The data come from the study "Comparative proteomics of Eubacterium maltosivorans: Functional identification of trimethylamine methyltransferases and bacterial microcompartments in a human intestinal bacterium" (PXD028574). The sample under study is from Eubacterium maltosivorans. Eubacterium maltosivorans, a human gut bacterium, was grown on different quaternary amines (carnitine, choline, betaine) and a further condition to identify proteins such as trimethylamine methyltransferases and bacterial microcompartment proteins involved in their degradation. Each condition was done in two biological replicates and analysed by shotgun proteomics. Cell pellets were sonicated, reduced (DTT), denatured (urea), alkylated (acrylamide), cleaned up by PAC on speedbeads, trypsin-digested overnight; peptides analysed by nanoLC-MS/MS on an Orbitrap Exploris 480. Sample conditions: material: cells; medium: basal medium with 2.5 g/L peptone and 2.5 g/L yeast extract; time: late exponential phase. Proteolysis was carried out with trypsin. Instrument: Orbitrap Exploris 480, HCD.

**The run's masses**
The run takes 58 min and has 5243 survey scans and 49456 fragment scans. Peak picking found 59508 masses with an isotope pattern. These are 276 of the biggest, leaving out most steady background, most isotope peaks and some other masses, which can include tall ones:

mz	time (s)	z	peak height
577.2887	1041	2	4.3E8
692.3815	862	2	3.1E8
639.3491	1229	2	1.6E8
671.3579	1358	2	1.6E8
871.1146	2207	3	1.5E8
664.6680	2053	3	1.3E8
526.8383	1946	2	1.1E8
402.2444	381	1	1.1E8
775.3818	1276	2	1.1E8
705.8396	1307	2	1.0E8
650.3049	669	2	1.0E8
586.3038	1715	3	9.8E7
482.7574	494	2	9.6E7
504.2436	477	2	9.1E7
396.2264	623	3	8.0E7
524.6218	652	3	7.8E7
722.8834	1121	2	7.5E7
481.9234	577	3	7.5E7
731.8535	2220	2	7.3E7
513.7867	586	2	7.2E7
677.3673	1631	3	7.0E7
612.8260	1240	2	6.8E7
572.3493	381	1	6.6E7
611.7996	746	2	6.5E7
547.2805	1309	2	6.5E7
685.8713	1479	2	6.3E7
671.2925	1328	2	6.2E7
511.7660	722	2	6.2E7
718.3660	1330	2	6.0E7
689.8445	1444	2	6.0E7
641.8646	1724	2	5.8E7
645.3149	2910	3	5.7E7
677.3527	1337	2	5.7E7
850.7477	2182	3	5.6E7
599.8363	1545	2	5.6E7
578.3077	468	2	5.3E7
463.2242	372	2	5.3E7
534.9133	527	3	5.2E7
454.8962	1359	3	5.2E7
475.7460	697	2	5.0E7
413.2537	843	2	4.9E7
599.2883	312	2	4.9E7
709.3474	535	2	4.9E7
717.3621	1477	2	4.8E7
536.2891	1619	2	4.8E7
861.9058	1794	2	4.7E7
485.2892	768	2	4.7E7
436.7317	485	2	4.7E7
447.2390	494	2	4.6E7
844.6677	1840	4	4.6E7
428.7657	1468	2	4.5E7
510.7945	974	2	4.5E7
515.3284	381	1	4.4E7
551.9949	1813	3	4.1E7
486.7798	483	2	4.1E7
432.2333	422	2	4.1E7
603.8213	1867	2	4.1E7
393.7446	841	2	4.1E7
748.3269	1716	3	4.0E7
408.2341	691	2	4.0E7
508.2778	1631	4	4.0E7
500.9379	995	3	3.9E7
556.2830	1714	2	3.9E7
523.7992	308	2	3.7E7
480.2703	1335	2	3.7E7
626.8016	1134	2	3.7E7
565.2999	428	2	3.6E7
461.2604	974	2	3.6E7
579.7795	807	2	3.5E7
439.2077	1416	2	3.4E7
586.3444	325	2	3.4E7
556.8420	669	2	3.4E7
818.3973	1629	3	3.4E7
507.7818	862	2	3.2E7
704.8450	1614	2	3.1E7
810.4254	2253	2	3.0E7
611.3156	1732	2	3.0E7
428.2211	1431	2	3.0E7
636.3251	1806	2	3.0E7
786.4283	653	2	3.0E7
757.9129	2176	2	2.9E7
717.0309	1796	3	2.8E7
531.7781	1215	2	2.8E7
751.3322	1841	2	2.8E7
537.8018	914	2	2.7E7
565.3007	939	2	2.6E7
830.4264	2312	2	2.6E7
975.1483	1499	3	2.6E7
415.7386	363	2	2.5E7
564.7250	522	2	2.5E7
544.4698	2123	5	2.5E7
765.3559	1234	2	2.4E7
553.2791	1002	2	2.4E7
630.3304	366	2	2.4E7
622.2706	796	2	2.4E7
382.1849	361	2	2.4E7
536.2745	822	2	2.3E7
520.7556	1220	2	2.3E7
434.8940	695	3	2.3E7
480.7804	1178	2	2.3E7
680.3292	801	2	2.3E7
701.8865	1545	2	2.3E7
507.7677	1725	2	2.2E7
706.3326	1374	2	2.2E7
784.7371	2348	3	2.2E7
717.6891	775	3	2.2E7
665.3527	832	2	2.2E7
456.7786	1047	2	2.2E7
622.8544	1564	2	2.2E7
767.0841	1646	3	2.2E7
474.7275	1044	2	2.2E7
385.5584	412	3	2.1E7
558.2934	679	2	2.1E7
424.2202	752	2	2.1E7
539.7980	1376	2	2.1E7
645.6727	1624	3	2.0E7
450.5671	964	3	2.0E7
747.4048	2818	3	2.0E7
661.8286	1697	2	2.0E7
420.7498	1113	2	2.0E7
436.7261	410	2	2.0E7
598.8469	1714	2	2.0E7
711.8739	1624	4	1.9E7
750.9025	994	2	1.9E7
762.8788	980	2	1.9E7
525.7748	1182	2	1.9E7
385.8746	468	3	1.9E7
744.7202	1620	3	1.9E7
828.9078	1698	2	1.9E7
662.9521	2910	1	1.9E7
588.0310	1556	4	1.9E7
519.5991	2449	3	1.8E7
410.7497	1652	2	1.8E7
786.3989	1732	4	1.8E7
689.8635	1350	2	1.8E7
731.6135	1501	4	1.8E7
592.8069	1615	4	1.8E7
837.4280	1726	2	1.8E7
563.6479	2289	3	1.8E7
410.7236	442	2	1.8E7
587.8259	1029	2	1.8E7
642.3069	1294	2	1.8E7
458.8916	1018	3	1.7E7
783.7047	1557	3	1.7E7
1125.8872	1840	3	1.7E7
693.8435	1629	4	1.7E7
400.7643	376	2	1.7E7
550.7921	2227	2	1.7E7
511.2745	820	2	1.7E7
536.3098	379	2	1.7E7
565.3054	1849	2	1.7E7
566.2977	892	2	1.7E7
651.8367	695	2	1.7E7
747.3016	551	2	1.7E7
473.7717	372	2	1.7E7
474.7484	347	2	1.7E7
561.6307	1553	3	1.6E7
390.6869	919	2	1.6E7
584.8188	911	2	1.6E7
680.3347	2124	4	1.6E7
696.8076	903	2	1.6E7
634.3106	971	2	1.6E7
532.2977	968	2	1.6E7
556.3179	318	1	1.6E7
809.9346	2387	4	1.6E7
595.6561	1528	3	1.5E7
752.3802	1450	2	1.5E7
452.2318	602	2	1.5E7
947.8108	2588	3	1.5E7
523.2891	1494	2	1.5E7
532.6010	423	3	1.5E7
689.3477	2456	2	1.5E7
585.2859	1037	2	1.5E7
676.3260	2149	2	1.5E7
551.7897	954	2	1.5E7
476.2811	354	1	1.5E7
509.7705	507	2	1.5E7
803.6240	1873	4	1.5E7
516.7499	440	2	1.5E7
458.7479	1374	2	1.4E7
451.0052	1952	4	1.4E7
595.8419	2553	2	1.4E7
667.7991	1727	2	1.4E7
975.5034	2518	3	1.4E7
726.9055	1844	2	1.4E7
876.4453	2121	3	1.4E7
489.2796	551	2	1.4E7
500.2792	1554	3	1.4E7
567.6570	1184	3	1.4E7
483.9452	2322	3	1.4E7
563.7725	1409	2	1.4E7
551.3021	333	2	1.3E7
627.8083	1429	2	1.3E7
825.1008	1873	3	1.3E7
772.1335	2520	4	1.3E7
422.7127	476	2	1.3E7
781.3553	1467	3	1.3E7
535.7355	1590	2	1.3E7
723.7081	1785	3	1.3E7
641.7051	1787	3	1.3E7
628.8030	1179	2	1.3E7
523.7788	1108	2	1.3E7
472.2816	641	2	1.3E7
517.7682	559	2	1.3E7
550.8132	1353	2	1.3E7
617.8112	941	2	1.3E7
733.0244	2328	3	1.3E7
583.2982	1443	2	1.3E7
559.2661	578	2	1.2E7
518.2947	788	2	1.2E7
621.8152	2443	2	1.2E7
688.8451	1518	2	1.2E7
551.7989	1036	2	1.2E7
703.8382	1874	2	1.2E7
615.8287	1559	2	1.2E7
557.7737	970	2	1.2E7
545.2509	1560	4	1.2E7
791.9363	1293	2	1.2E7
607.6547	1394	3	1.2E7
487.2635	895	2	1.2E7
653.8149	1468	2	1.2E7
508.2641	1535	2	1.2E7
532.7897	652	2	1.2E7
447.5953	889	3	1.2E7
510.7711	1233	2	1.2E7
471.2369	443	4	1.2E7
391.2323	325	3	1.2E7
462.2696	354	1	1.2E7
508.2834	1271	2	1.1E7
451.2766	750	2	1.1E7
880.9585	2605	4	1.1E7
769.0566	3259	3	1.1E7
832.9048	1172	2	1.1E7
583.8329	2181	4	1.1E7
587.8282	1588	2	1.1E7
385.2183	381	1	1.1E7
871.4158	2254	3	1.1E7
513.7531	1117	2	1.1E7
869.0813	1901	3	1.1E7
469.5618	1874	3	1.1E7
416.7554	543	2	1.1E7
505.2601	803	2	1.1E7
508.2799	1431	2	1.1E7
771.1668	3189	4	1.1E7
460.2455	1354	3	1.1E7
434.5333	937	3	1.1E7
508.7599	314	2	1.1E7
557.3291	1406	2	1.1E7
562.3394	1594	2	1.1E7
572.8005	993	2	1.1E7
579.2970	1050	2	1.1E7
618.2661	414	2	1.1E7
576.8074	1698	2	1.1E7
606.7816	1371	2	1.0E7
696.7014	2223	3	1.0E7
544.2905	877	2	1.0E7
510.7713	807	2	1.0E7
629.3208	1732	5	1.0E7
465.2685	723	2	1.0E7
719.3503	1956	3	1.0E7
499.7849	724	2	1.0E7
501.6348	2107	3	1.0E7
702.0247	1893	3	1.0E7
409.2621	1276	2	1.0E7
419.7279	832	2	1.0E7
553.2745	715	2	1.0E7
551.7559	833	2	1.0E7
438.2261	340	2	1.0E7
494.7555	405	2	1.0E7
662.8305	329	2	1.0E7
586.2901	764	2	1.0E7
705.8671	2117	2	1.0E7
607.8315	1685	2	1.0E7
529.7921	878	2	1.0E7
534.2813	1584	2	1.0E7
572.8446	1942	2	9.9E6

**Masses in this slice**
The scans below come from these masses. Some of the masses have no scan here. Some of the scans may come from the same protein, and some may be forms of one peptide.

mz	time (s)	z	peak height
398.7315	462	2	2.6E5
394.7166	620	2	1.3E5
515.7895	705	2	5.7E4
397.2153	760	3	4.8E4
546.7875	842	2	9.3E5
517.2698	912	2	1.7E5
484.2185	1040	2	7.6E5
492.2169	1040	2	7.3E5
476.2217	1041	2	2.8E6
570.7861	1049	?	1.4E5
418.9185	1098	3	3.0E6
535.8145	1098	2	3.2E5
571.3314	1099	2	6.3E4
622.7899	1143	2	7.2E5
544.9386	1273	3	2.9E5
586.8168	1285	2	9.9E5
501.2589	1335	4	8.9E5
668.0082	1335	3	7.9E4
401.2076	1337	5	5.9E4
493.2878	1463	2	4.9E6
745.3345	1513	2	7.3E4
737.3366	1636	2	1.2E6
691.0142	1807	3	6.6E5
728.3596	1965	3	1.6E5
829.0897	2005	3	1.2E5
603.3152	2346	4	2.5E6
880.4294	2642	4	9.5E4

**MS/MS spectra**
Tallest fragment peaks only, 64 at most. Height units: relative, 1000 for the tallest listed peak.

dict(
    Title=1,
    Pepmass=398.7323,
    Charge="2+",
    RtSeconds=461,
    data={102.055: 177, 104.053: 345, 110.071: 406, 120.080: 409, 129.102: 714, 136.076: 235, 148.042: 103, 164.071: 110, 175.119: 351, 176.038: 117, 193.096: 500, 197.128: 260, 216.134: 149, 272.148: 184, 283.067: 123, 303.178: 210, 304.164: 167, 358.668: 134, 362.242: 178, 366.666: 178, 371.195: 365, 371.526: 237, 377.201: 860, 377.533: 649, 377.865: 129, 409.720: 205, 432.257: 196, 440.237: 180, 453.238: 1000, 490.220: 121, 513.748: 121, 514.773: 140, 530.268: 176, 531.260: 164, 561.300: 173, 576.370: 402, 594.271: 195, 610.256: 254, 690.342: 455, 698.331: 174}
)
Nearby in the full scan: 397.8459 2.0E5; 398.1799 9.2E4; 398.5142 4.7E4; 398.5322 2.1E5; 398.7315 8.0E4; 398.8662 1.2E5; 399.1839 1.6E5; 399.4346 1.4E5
Proposed peptide: unidentified

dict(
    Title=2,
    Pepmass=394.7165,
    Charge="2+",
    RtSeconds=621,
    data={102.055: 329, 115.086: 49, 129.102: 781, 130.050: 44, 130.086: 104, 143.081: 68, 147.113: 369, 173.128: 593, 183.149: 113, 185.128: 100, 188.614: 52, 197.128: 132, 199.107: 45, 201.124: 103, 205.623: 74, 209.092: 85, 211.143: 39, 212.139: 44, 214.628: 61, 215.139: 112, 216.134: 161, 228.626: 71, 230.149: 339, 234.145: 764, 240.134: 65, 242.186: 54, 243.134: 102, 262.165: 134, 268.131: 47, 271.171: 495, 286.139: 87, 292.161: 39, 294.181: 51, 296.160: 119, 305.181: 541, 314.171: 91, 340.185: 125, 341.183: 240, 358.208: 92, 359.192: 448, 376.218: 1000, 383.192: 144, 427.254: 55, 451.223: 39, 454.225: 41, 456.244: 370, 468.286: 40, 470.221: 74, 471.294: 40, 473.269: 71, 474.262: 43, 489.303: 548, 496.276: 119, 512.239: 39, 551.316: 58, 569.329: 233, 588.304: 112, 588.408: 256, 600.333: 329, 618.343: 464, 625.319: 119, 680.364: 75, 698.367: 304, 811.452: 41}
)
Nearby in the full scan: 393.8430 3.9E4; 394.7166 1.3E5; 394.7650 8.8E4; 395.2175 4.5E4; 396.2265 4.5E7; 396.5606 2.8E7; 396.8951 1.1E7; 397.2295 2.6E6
Proposed peptide: none found

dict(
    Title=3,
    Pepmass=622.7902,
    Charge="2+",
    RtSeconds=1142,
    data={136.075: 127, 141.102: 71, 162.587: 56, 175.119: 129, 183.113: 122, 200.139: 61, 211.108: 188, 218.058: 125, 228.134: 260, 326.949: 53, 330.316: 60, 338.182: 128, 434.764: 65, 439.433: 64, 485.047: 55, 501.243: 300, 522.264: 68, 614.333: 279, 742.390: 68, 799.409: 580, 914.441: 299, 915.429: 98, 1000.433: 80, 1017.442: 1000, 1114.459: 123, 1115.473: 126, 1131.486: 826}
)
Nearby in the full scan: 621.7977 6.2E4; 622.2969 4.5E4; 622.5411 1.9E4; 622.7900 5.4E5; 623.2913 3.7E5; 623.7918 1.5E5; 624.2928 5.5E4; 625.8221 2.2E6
Proposed peptide: INCDGQLYYR
Confidence in the match: confident, 99%
Other contenders: none in contention
Protein: Citrate synthase (CPZ25_003670, A0A4P9C778)
Explained peaks: imm(Y) 136.075; y1 175.119; a2 200.139; b2-NH3 211.108; NC internal 218.058; b2 228.134; y2 338.182; y3 501.243; y4 614.333; y5 742.390; y6 799.409; y7 914.441; y8-NH3 1000.433; y8 1017.442; y9-NH3 1114.459; y9 1131.486

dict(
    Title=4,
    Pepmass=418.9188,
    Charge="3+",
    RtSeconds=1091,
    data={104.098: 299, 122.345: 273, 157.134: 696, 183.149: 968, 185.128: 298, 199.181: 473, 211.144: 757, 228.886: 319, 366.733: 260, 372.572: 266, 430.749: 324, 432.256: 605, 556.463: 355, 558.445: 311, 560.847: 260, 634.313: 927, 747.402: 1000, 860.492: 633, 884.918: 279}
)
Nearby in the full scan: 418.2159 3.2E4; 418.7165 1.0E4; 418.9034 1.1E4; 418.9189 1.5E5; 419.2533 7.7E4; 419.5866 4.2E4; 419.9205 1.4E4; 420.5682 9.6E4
Proposed peptide: LAPLIISDERK
Confidence in the match: confident, 99%
Other contenders: none in contention
Protein: Citrate synthase (CPZ25_003670, A0A4P9C778)
Explained peaks: a2 157.134; PL-CO internal 183.149; b2 185.128; PL internal 211.144; y7 2+ 430.749; y3 432.256; y5 634.313; y6 747.402; y7 860.492

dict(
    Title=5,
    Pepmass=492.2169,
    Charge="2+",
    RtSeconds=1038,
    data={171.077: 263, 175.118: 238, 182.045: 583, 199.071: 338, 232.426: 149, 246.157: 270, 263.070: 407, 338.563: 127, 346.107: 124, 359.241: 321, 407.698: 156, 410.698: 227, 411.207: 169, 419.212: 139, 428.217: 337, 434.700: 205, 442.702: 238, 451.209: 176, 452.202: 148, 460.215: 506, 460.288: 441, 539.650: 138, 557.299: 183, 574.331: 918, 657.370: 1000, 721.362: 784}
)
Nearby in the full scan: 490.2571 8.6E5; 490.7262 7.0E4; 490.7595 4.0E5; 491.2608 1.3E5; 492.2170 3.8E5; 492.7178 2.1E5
Proposed peptide: DM[Oxidation]M[Oxidation]NTLAR
Confidence in the match: confident, 99%
Other contenders: none in contention
Protein: Citrate synthase (CPZ25_003670, A0A4P9C778)
Explained peaks: y1 175.118; b2-CH4SO 199.071; y2 246.157; b2 263.070; b3-CH4SO 346.107; y3 359.241; y7 2+ 434.700; p-CH4SO 2+ 460.215; y4 460.288; y5-NH3 557.299; y5 574.331; y6-CH4SO 657.370; y6 721.362

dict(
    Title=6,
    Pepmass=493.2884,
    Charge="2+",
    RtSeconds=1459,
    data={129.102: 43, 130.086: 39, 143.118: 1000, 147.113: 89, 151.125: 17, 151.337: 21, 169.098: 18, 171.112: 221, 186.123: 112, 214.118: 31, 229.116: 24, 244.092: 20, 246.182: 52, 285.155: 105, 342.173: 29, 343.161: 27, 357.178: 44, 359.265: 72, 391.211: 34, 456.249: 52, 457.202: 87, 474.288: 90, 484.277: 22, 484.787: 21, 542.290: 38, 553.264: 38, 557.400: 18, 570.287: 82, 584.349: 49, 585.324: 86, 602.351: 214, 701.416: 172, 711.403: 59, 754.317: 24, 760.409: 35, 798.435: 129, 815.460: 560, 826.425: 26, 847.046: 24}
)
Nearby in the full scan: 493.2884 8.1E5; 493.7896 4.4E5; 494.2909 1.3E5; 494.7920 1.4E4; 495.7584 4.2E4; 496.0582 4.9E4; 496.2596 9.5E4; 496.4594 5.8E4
Proposed peptide: GINVQDLVK
Confidence in the match: confident, 99%
Other contenders: none in contention
Protein: Citrate synthase (CPZ25_003670, A0A4P9C778)
Explained peaks: y1-H2O 129.102; y1-NH3 130.086; a2 143.118; y1 147.113; b2 171.112; NV-CO internal 186.123; NV internal 214.118; DL internal 229.116; QD internal 244.092; y2 246.182; b3 285.155; VQD internal 343.161; QDL internal 357.178; y3 359.265; NVQD internal 457.202; y4 474.288; p-H2O 2+ 484.277; y5-NH3 585.324; y5 602.351; y6 701.416; y7-NH3 798.435; y7 815.460

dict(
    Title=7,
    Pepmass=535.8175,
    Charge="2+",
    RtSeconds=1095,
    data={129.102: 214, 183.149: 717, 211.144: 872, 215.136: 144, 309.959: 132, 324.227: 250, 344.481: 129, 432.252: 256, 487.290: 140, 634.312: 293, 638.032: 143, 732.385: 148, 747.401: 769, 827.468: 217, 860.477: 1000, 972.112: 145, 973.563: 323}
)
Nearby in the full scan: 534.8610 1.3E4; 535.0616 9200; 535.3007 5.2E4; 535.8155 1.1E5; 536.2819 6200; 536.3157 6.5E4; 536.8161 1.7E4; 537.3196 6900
Relative to scan 4, this peptide measures about 184.11 Da lighter. The two peak together, so the shorter may have broken off the longer in the ion source. The peaks in common include scan 4's y3, y5, y6 and y7.
Proposed peptide: PLIISDERK
Confidence in the match: fairly confident, 90%
Other contenders: none in contention
Protein: Citrate synthase (CPZ25_003670, A0A4P9C778)
Explained peaks: y1-H2O 129.102; a2 183.149; b2 211.144; b3 324.227; y3 432.252; y8 2+ 487.290; y5 634.312; y6 747.401; y7 860.477; y8 973.563

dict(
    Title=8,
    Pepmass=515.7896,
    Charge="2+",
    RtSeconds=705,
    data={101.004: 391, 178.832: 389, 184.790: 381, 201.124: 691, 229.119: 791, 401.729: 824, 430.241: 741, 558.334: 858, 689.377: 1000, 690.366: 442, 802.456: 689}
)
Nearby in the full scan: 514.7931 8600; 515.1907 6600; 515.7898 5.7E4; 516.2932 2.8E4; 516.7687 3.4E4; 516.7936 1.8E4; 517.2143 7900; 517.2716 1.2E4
Proposed peptide: DIIMKAPSR
Confidence in the match: confident, 99%
Other contenders: none in contention
Protein: Citrate synthase (CPZ25_003670, A0A4P9C778)
Explained peaks: a2 201.124; b2 229.119; y7 2+ 401.729; y4 430.241; y5 558.334; y6 689.377; y7 802.456

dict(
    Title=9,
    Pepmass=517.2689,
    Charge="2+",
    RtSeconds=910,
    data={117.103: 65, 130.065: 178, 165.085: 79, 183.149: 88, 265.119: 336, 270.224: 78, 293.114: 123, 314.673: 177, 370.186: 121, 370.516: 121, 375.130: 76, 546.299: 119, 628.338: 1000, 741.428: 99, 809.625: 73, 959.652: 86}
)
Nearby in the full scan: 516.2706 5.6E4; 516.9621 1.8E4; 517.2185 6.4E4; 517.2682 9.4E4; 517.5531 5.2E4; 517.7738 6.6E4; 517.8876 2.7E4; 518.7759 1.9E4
Proposed peptide: EYIPINER
Confidence in the match: fairly confident, 90%
Other contenders: none in contention
Protein: Citrate synthase (CPZ25_003670, A0A4P9C778)
Explained peaks: a2 265.119; b2 293.114; y5 2+ 314.673; y5 628.338; y6 741.428

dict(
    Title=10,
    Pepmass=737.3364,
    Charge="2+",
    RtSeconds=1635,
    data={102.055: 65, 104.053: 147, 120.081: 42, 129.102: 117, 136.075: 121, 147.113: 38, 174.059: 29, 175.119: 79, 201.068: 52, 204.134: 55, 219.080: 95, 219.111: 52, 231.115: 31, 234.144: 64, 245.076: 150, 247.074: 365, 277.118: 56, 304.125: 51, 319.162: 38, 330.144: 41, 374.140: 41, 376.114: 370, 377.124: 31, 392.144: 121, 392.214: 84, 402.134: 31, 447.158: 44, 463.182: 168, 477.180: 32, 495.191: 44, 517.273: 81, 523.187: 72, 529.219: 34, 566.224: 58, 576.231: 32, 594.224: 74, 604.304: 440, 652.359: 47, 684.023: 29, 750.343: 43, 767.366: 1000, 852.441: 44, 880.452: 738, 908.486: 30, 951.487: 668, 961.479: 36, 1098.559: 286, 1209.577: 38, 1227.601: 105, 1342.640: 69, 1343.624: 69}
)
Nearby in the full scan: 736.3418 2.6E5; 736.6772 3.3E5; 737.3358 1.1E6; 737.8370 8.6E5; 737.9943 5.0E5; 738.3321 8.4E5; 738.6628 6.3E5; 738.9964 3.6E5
Proposed peptide: MDEFALYSNVER
Confidence in the match: confident, 99%
Other contenders: none in contention
Protein: Citrate synthase (CPZ25_003670, A0A4P9C778)
Explained peaks: imm(E) 102.055; imm(M) 104.053; imm(F) 120.081; imm(Y) 136.075; y1 175.119; a2 219.080; FA internal 219.111; DE internal 245.076; b2 247.074; EF internal 277.118; b3 376.114; DEF internal 392.144; DEFA internal 463.182; a4 495.191; y4 517.273; b4 523.187; a5 566.224; b5 594.224; y5 604.304; y6-NH3 750.343; y6 767.366; y7 880.452; y8 951.487; y9 1098.559; y10-H2O 1209.577; y10 1227.601; y11 1342.640

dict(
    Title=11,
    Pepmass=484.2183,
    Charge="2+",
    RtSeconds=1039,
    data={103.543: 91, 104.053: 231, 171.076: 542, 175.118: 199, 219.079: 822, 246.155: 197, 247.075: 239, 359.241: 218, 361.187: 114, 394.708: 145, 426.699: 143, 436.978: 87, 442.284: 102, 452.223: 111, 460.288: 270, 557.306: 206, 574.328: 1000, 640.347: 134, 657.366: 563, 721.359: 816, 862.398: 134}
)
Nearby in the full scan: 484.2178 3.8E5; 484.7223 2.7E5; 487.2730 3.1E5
Compared with scan 5, this peptide measures about 16.00 Da lighter. Shared peaks include that scan's y1, y2, y3, y4, y5 and y6. Moved by the same mass, divided by the ion's charge: scan 5's b2 to 247.075, y7 2+ to 426.699.
Proposed peptide: DMM[Oxidation]NTLAR
Confidence in the match: confident, 99%
Other contenders: none in contention
Protein: Citrate synthase (CPZ25_003670, A0A4P9C778)
Explained peaks: imm(M) 104.053; y1 175.118; a2 219.079; y2 246.155; b2 247.075; y3 359.241; y6 2+ 361.187; y7-CH4SO 2+ 394.708; y7 2+ 426.699; y4-H2O 442.284; p-CH4SO 2+ 452.223; y4 460.288; y5-NH3 557.306; y5 574.328; y6-CH4SO 657.366; y6 721.359

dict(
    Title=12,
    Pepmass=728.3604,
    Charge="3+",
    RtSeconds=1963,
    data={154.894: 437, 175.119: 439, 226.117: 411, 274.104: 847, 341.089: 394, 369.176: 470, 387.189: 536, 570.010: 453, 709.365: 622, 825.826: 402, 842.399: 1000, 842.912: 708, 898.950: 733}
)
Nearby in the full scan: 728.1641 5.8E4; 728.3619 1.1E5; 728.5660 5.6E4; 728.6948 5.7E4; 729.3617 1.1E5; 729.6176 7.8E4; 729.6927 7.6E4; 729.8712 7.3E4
Proposed peptide: DGTLIGIDQDDFALDYAGKR
Confidence in the match: fairly confident, 90%
Other contenders: none in contention
Protein: Ribosomal RNA small subunit methyltransferase H (rsmH, A0A2A5TG05)
Explained peaks: y1 175.119; b3 274.104; b4-H2O 369.176; b4 387.189; y6 709.365; y15 2+ 842.399; y16 2+ 898.950

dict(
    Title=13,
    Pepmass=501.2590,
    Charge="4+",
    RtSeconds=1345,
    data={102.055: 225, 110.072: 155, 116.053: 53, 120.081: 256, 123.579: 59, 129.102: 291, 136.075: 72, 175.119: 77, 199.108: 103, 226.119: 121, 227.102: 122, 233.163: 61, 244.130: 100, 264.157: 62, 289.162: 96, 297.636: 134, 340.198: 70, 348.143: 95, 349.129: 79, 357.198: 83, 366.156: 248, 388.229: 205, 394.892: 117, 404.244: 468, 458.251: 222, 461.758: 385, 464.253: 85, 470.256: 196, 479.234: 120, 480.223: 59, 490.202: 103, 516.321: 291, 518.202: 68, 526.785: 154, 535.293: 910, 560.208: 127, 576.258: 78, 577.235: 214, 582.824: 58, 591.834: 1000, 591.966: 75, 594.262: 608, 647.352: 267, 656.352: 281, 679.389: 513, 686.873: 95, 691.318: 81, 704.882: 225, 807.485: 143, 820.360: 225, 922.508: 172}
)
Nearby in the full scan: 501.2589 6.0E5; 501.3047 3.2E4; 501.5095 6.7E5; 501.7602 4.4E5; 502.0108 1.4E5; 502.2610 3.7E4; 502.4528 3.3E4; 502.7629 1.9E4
Proposed peptide: NNHIDPELFDKYKVNR
Confidence in the match: confident, 99%
Other contenders: none in contention
Protein: Citrate synthase (CPZ25_003670, A0A4P9C778)
Explained peaks: imm(E) 102.055; imm(H) 110.072; imm(F) 120.081; imm(Y) 136.075; y1 175.119; PE-CO internal 199.108; PE internal 227.102; DK internal 244.130; y2 289.162; b5 2+ 297.636; y5 2+ 340.198; b3-H2O 348.143; b3-NH3 349.129; y8 3+ 357.198; b3 366.156; y3 388.229; y9 3+ 394.892; y6 2+ 404.244; y7 2+ 461.758; y11 3+ 470.256; b4 479.234; NHID internal 480.223; y4 516.321; y8-NH3 2+ 526.785; y8 2+ 535.293; b5-H2O 576.258; b5-NH3 577.235; y9-H2O 2+ 582.824; y9 2+ 591.834; b5 594.262; y10-H2O 2+ 647.352; y10 2+ 656.352; y5 679.389; b6 691.318; y11 2+ 704.882; y6 807.485; b7 820.360; y7 922.508

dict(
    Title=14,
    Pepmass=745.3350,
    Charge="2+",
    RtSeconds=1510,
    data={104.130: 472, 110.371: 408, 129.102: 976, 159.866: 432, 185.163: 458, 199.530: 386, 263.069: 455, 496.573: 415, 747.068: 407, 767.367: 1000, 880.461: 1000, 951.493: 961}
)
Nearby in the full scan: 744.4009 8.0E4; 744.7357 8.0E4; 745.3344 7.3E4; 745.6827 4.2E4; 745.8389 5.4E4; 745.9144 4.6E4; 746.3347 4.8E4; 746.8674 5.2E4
Compared with scan 10, the neutral mass is about 16.00 Da heavier. The peaks in common include scan 10's y6, y7 and y8. Moved by the same mass: scan 10's b2 to 263.069.
Proposed peptide: M[Oxidation]DEFALYSNVER
Confidence in the match: fairly confident, 90%
Other contenders: none in contention
Protein: Citrate synthase (CPZ25_003670, A0A4P9C778)
Explained peaks: b2 263.069; y6 767.367; y7 880.461; y8 951.493

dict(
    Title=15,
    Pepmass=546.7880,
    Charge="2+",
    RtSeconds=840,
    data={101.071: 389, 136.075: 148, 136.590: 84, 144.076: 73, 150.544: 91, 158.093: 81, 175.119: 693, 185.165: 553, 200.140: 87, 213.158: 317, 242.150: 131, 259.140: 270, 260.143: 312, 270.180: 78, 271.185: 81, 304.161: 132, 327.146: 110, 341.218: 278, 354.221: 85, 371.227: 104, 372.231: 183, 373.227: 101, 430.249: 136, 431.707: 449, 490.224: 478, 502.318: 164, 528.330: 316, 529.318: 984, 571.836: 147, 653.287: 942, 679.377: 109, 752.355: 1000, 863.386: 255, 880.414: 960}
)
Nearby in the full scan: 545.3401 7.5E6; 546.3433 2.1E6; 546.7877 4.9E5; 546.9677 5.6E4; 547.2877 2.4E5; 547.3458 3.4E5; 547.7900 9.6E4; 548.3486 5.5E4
Proposed peptide: VLQVYGEER
Confidence in the match: confident, 99%
Other contenders: none in contention
Protein: Ribosomal RNA small subunit methyltransferase H (rsmH, A0A2A5TG05)
Explained peaks: imm(Q) 101.071; imm(Y) 136.075; y1-NH3 158.093; y1 175.119; a2 185.165; b2 213.158; LQ internal 242.150; y2 304.161; y5 2+ 327.146; b3 341.218; y7-H2O 2+ 431.707; y4 490.224; y5 653.287; y6 752.355; y7-NH3 863.386; y7 880.414

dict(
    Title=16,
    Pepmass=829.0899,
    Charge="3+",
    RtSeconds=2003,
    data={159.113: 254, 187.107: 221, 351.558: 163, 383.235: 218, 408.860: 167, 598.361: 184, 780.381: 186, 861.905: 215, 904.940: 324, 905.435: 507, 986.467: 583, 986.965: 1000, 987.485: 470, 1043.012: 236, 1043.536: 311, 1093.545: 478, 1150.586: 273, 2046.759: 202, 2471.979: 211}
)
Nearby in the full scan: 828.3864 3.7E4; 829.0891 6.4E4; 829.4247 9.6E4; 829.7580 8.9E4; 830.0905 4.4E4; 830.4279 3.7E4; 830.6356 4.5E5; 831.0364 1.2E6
Proposed peptide: SVLTLYSYDDRASDTSIPNVLR
Confidence in the match: fairly confident, 90%
Other contenders: none in contention
Protein: Citrate synthase (CPZ25_003670, A0A4P9C778)
Explained peaks: a2 159.113; b2 187.107; b4-H2O 383.235; y5 598.361; y16 2+ 904.940; y16 2+ isotope 905.435; y17 2+ 986.467; y17 2+ isotope 986.965; y18 2+ 1043.012; y19 2+ 1093.545

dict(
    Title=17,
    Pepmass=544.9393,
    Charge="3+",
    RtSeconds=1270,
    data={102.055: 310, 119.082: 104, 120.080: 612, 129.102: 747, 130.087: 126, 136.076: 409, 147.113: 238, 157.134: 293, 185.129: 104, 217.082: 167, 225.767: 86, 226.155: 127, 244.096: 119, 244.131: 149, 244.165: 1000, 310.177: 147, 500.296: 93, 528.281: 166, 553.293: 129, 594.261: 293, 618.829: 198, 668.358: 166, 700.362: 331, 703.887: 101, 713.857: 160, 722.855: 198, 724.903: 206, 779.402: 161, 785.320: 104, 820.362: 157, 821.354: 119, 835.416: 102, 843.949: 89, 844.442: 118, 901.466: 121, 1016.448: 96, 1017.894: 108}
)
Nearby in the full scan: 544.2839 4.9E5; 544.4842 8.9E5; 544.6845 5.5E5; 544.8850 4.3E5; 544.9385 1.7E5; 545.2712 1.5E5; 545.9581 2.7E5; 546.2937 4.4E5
Against scan 13, this peptide measures about 369.21 Da lighter. The peaks in common include that scan's b5 and b7. Moved by the same mass: that scan's y4 to 147.113 (y1 here), y5 to 310.177 (y2 here), y7 to 553.293 (y4 here).
Proposed peptide: NNHIDPELFDKYK
Confidence in the match: confident, 99%
Other contenders: none in contention
Protein: Citrate synthase (CPZ25_003670, A0A4P9C778)
Explained peaks: imm(E) 102.055; imm(F) 120.080; y1-H2O 129.102; y1-NH3 130.087; imm(Y) 136.076; y1 147.113; y2 310.177; y4 553.293; b5 594.261; y5 700.362; b7 820.362

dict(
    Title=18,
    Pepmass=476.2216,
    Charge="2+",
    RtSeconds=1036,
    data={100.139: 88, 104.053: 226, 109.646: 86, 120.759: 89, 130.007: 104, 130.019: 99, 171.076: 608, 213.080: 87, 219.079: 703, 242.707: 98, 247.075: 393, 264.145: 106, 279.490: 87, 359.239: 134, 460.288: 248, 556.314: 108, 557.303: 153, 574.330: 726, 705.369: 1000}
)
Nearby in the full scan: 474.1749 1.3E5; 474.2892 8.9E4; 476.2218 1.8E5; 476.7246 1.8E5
Against scan 11, the neutral mass is about 15.99 Da lighter. The peaks in common include scan 11's b2, y3, y4 and y5. Moved by the same mass: scan 11's y6 to 705.369.
Proposed peptide: DMMNTLAR
Confidence in the match: confident, 99%
Other contenders: none in contention
Protein: Citrate synthase (CPZ25_003670, A0A4P9C778)
Explained peaks: imm(M) 104.053; a2 219.079; b2 247.075; y3 359.239; y4 460.288; y5-H2O 556.314; y5-NH3 557.303; y5 574.330; y6 705.369

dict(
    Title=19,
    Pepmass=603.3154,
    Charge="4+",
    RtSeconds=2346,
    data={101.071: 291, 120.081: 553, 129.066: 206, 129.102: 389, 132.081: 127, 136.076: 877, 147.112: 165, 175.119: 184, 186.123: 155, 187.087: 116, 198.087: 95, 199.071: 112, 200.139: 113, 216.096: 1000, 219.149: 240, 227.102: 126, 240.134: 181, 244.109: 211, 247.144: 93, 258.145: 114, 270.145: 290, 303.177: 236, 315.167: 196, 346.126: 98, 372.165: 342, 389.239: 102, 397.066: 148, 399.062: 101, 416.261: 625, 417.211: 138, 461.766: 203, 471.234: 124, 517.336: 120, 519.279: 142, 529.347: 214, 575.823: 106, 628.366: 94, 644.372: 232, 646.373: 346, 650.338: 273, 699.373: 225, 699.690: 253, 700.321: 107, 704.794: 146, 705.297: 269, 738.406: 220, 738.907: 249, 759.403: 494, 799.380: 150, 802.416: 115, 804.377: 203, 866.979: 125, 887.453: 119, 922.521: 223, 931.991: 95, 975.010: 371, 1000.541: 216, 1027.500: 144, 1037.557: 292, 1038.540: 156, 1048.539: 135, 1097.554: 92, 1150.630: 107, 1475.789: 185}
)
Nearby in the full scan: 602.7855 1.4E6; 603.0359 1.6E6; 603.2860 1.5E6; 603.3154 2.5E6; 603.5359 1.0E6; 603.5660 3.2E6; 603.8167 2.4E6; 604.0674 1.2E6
Proposed peptide: TNVFSEEKPEVLDYIEKLEK
Confidence in the match: confident, 99%
Other contenders: none in contention
Protein: Citrate synthase (CPZ25_003670, A0A4P9C778)
Explained peaks: imm(F) 120.081; y1-H2O 129.102; imm(Y) 136.076; y1 147.112; b2-H2O 198.087; b2-NH3 199.071; b2 216.096; VF-CO internal 219.149; PE internal 227.102; VF internal 247.144; y2-H2O 258.145; b3 315.167; SEE internal 346.126; y3 389.239; y7 2+ 461.766; y4 517.336; y8 2+ 519.279; y9 2+ 575.823; y5-H2O 628.366; y5 646.373; y16 3+ 650.338; y17 3+ 699.373; y12 2+ 738.406; y12 2+ isotope 738.907; y14 2+ 866.979; y7 922.521; y16 2+ 975.010; y8 1037.557; y17 2+ 1048.539; y9 1150.630; y12 1475.789

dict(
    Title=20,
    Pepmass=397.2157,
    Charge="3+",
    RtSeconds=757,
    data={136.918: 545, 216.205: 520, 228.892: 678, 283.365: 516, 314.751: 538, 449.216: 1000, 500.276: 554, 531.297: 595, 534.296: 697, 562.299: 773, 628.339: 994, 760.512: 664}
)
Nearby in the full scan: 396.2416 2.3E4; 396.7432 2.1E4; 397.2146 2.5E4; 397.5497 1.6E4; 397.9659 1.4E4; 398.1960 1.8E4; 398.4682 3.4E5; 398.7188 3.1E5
Proposed peptide: REYIPINER
Confidence in the match: fairly confident, 90%
Other contenders: none in contention
Protein: Citrate synthase (CPZ25_003670, A0A4P9C778)
Explained peaks: b3 449.216; y4 531.297; b4 562.299; y5 628.339

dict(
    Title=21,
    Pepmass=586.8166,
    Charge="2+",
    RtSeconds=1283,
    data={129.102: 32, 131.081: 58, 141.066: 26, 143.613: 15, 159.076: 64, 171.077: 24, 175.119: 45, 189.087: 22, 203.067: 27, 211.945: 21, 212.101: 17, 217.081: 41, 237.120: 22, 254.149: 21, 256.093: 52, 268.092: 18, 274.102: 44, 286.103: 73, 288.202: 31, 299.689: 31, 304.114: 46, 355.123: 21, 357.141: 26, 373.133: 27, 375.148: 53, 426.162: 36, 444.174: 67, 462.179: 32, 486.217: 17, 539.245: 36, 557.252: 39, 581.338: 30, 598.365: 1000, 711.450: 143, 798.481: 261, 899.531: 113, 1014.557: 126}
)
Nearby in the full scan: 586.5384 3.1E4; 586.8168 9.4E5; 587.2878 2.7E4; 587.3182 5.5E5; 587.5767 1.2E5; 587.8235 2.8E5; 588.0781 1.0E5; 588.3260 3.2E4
Proposed peptide: ASDTSIPNVLR
Confidence in the match: confident, 99%
Other contenders: none in contention
Protein: Citrate synthase (CPZ25_003670, A0A4P9C778)
Explained peaks: a2 131.081; b2-H2O 141.066; b2 159.076; TS-H2O internal 171.077; y1 175.119; TS internal 189.087; SD internal 203.067; PN internal 212.101; DT internal 217.081; b3-H2O 256.093; b3 274.102; SDT-H2O internal 286.103; y2 288.202; y5 2+ 299.689; SDT internal 304.114; b4-H2O 357.141; b4 375.148; b5-H2O 444.174; b5 462.179; b6-H2O 557.252; y5-NH3 581.338; y5 598.365; y6 711.450; y7 798.481; y8 899.531; y9 1014.557

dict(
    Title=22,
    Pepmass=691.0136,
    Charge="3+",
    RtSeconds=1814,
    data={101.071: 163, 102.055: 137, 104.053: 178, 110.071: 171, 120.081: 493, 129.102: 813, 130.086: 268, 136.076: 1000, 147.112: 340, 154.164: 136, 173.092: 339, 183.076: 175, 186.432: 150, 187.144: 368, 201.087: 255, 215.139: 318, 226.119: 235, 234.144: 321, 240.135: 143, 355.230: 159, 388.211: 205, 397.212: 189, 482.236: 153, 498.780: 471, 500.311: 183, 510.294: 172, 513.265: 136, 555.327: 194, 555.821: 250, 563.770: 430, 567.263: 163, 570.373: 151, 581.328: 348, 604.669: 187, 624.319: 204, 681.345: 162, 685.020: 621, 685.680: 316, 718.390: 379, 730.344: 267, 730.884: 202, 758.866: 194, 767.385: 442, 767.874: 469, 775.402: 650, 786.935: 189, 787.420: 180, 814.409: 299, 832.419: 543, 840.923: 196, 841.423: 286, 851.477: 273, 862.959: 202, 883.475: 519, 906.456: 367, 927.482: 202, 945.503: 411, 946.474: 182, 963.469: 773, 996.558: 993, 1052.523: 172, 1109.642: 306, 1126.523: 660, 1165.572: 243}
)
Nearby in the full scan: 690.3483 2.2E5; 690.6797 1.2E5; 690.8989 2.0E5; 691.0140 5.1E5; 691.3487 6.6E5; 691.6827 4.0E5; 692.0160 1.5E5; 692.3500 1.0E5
Proposed peptide: EAFDKAGLIYGMGHAIYSK
Confidence in the match: confident, 99%
Other contenders: none in contention
Protein: Citrate synthase (CPZ25_003670, A0A4P9C778)
Explained peaks: a1 102.055; imm(M) 104.053; imm(H) 110.071; imm(F) 120.081; y1-H2O 129.102; y1-NH3 130.086; imm(Y) 136.076; y1 147.112; a2 173.092; b2-H2O 183.076; b2 201.087; y2 234.144; AGLI internal 355.230; y7 2+ 388.211; y3 397.212; y9 2+ 482.236; y4 510.294; y10 2+ 563.770; y5 581.328; y17 3+ 624.319; p-H2O 3+ 685.020; y6 718.390; y7 775.402; b8-H2O 814.409; b8 832.419; y8 906.456; b9-H2O 927.482; b9 945.503; y9 963.469; y10 1126.523; b11 1165.572

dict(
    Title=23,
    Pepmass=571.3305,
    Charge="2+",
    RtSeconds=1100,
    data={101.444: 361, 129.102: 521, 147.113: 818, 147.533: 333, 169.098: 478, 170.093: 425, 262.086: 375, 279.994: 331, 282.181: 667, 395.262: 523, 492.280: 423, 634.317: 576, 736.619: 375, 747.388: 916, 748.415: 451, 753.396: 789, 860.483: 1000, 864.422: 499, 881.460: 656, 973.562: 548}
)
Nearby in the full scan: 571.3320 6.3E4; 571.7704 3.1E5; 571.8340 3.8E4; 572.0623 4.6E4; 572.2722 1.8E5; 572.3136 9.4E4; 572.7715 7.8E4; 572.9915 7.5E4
Relative to scan 7, this peptide measures about 71.03 Da heavier. The two peak together, so the shorter may have broken off the longer in the ion source. The peaks in common include scan 7's y5, y6, y7 and y8. Moved by the same mass: scan 7's b3 to 395.262 (b4 here).
Proposed peptide: APLIISDERK
Confidence in the match: confident, 99%
Other contenders: none in contention
Protein: Citrate synthase (CPZ25_003670, A0A4P9C778)
Explained peaks: y1-H2O 129.102; y1 147.113; b2 169.098; b3 282.181; b4 395.262; y5 634.317; y6 747.388; y7 860.483; y8 973.562

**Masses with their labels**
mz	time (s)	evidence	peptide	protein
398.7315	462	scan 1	not assigned	-
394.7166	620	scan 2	not assigned	-
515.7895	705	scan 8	DIIMKAPSR	Citrate synthase (A0A4P9C778)
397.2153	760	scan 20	REYIPINER	Citrate synthase (A0A4P9C778)
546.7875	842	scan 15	VLQVYGEER	rsmH
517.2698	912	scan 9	EYIPINER	Citrate synthase (A0A4P9C778)
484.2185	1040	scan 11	DMM[Oxidation]NTLAR	Citrate synthase (A0A4P9C778)
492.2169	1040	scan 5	DM[Oxidation]M[Oxidation]NTLAR	Citrate synthase (A0A4P9C778)
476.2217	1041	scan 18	DMMNTLAR	Citrate synthase (A0A4P9C778)
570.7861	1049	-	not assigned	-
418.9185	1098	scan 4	LAPLIISDERK	Citrate synthase (A0A4P9C778)
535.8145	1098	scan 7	PLIISDERK	Citrate synthase (A0A4P9C778)
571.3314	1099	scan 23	APLIISDERK	Citrate synthase (A0A4P9C778)
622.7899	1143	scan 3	INCDGQLYYR	Citrate synthase (A0A4P9C778)
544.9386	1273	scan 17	NNHIDPELFDKYK	Citrate synthase (A0A4P9C778)
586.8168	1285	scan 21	ASDTSIPNVLR	Citrate synthase (A0A4P9C778)
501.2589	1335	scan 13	NNHIDPELFDKYKVNR	Citrate synthase (A0A4P9C778)
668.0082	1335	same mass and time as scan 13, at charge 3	NNHIDPELFDKYKVNR	Citrate synthase (A0A4P9C778)
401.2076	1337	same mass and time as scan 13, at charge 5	NNHIDPELFDKYKVNR	Citrate synthase (A0A4P9C778)
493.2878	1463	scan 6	GINVQDLVK	Citrate synthase (A0A4P9C778)
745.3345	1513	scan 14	M[Oxidation]DEFALYSNVER	Citrate synthase (A0A4P9C778)
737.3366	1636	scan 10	MDEFALYSNVER	Citrate synthase (A0A4P9C778)
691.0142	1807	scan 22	EAFDKAGLIYGMGHAIYSK	Citrate synthase (A0A4P9C778)
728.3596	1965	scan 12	DGTLIGIDQDDFALDYAGKR	rsmH
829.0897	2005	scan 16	SVLTLYSYDDRASDTSIPNVLR	Citrate synthase (A0A4P9C778)
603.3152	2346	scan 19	TNVFSEEKPEVLDYIEKLEK	Citrate synthase (A0A4P9C778)
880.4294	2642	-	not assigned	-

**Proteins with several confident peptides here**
- Scans 3, 4, 5, 6, 7, 8, 9, 10, 11, 13, 14, 16, 17, 18, 19, 20, 21, 22 and 23: 16 peptides of Citrate synthase (CPZ25_003670, A0A4P9C778). These scans cover residues 2-37, 68-86, 134-172, 318-336, 358-380 and 445-453 of its 453 residues.
- Scans 12 and 15: 2 peptides of Ribosomal RNA small subunit methyltransferase H (rsmH, A0A2A5TG05). These scans cover residues 46-65 and 151-159 of its 311 residues.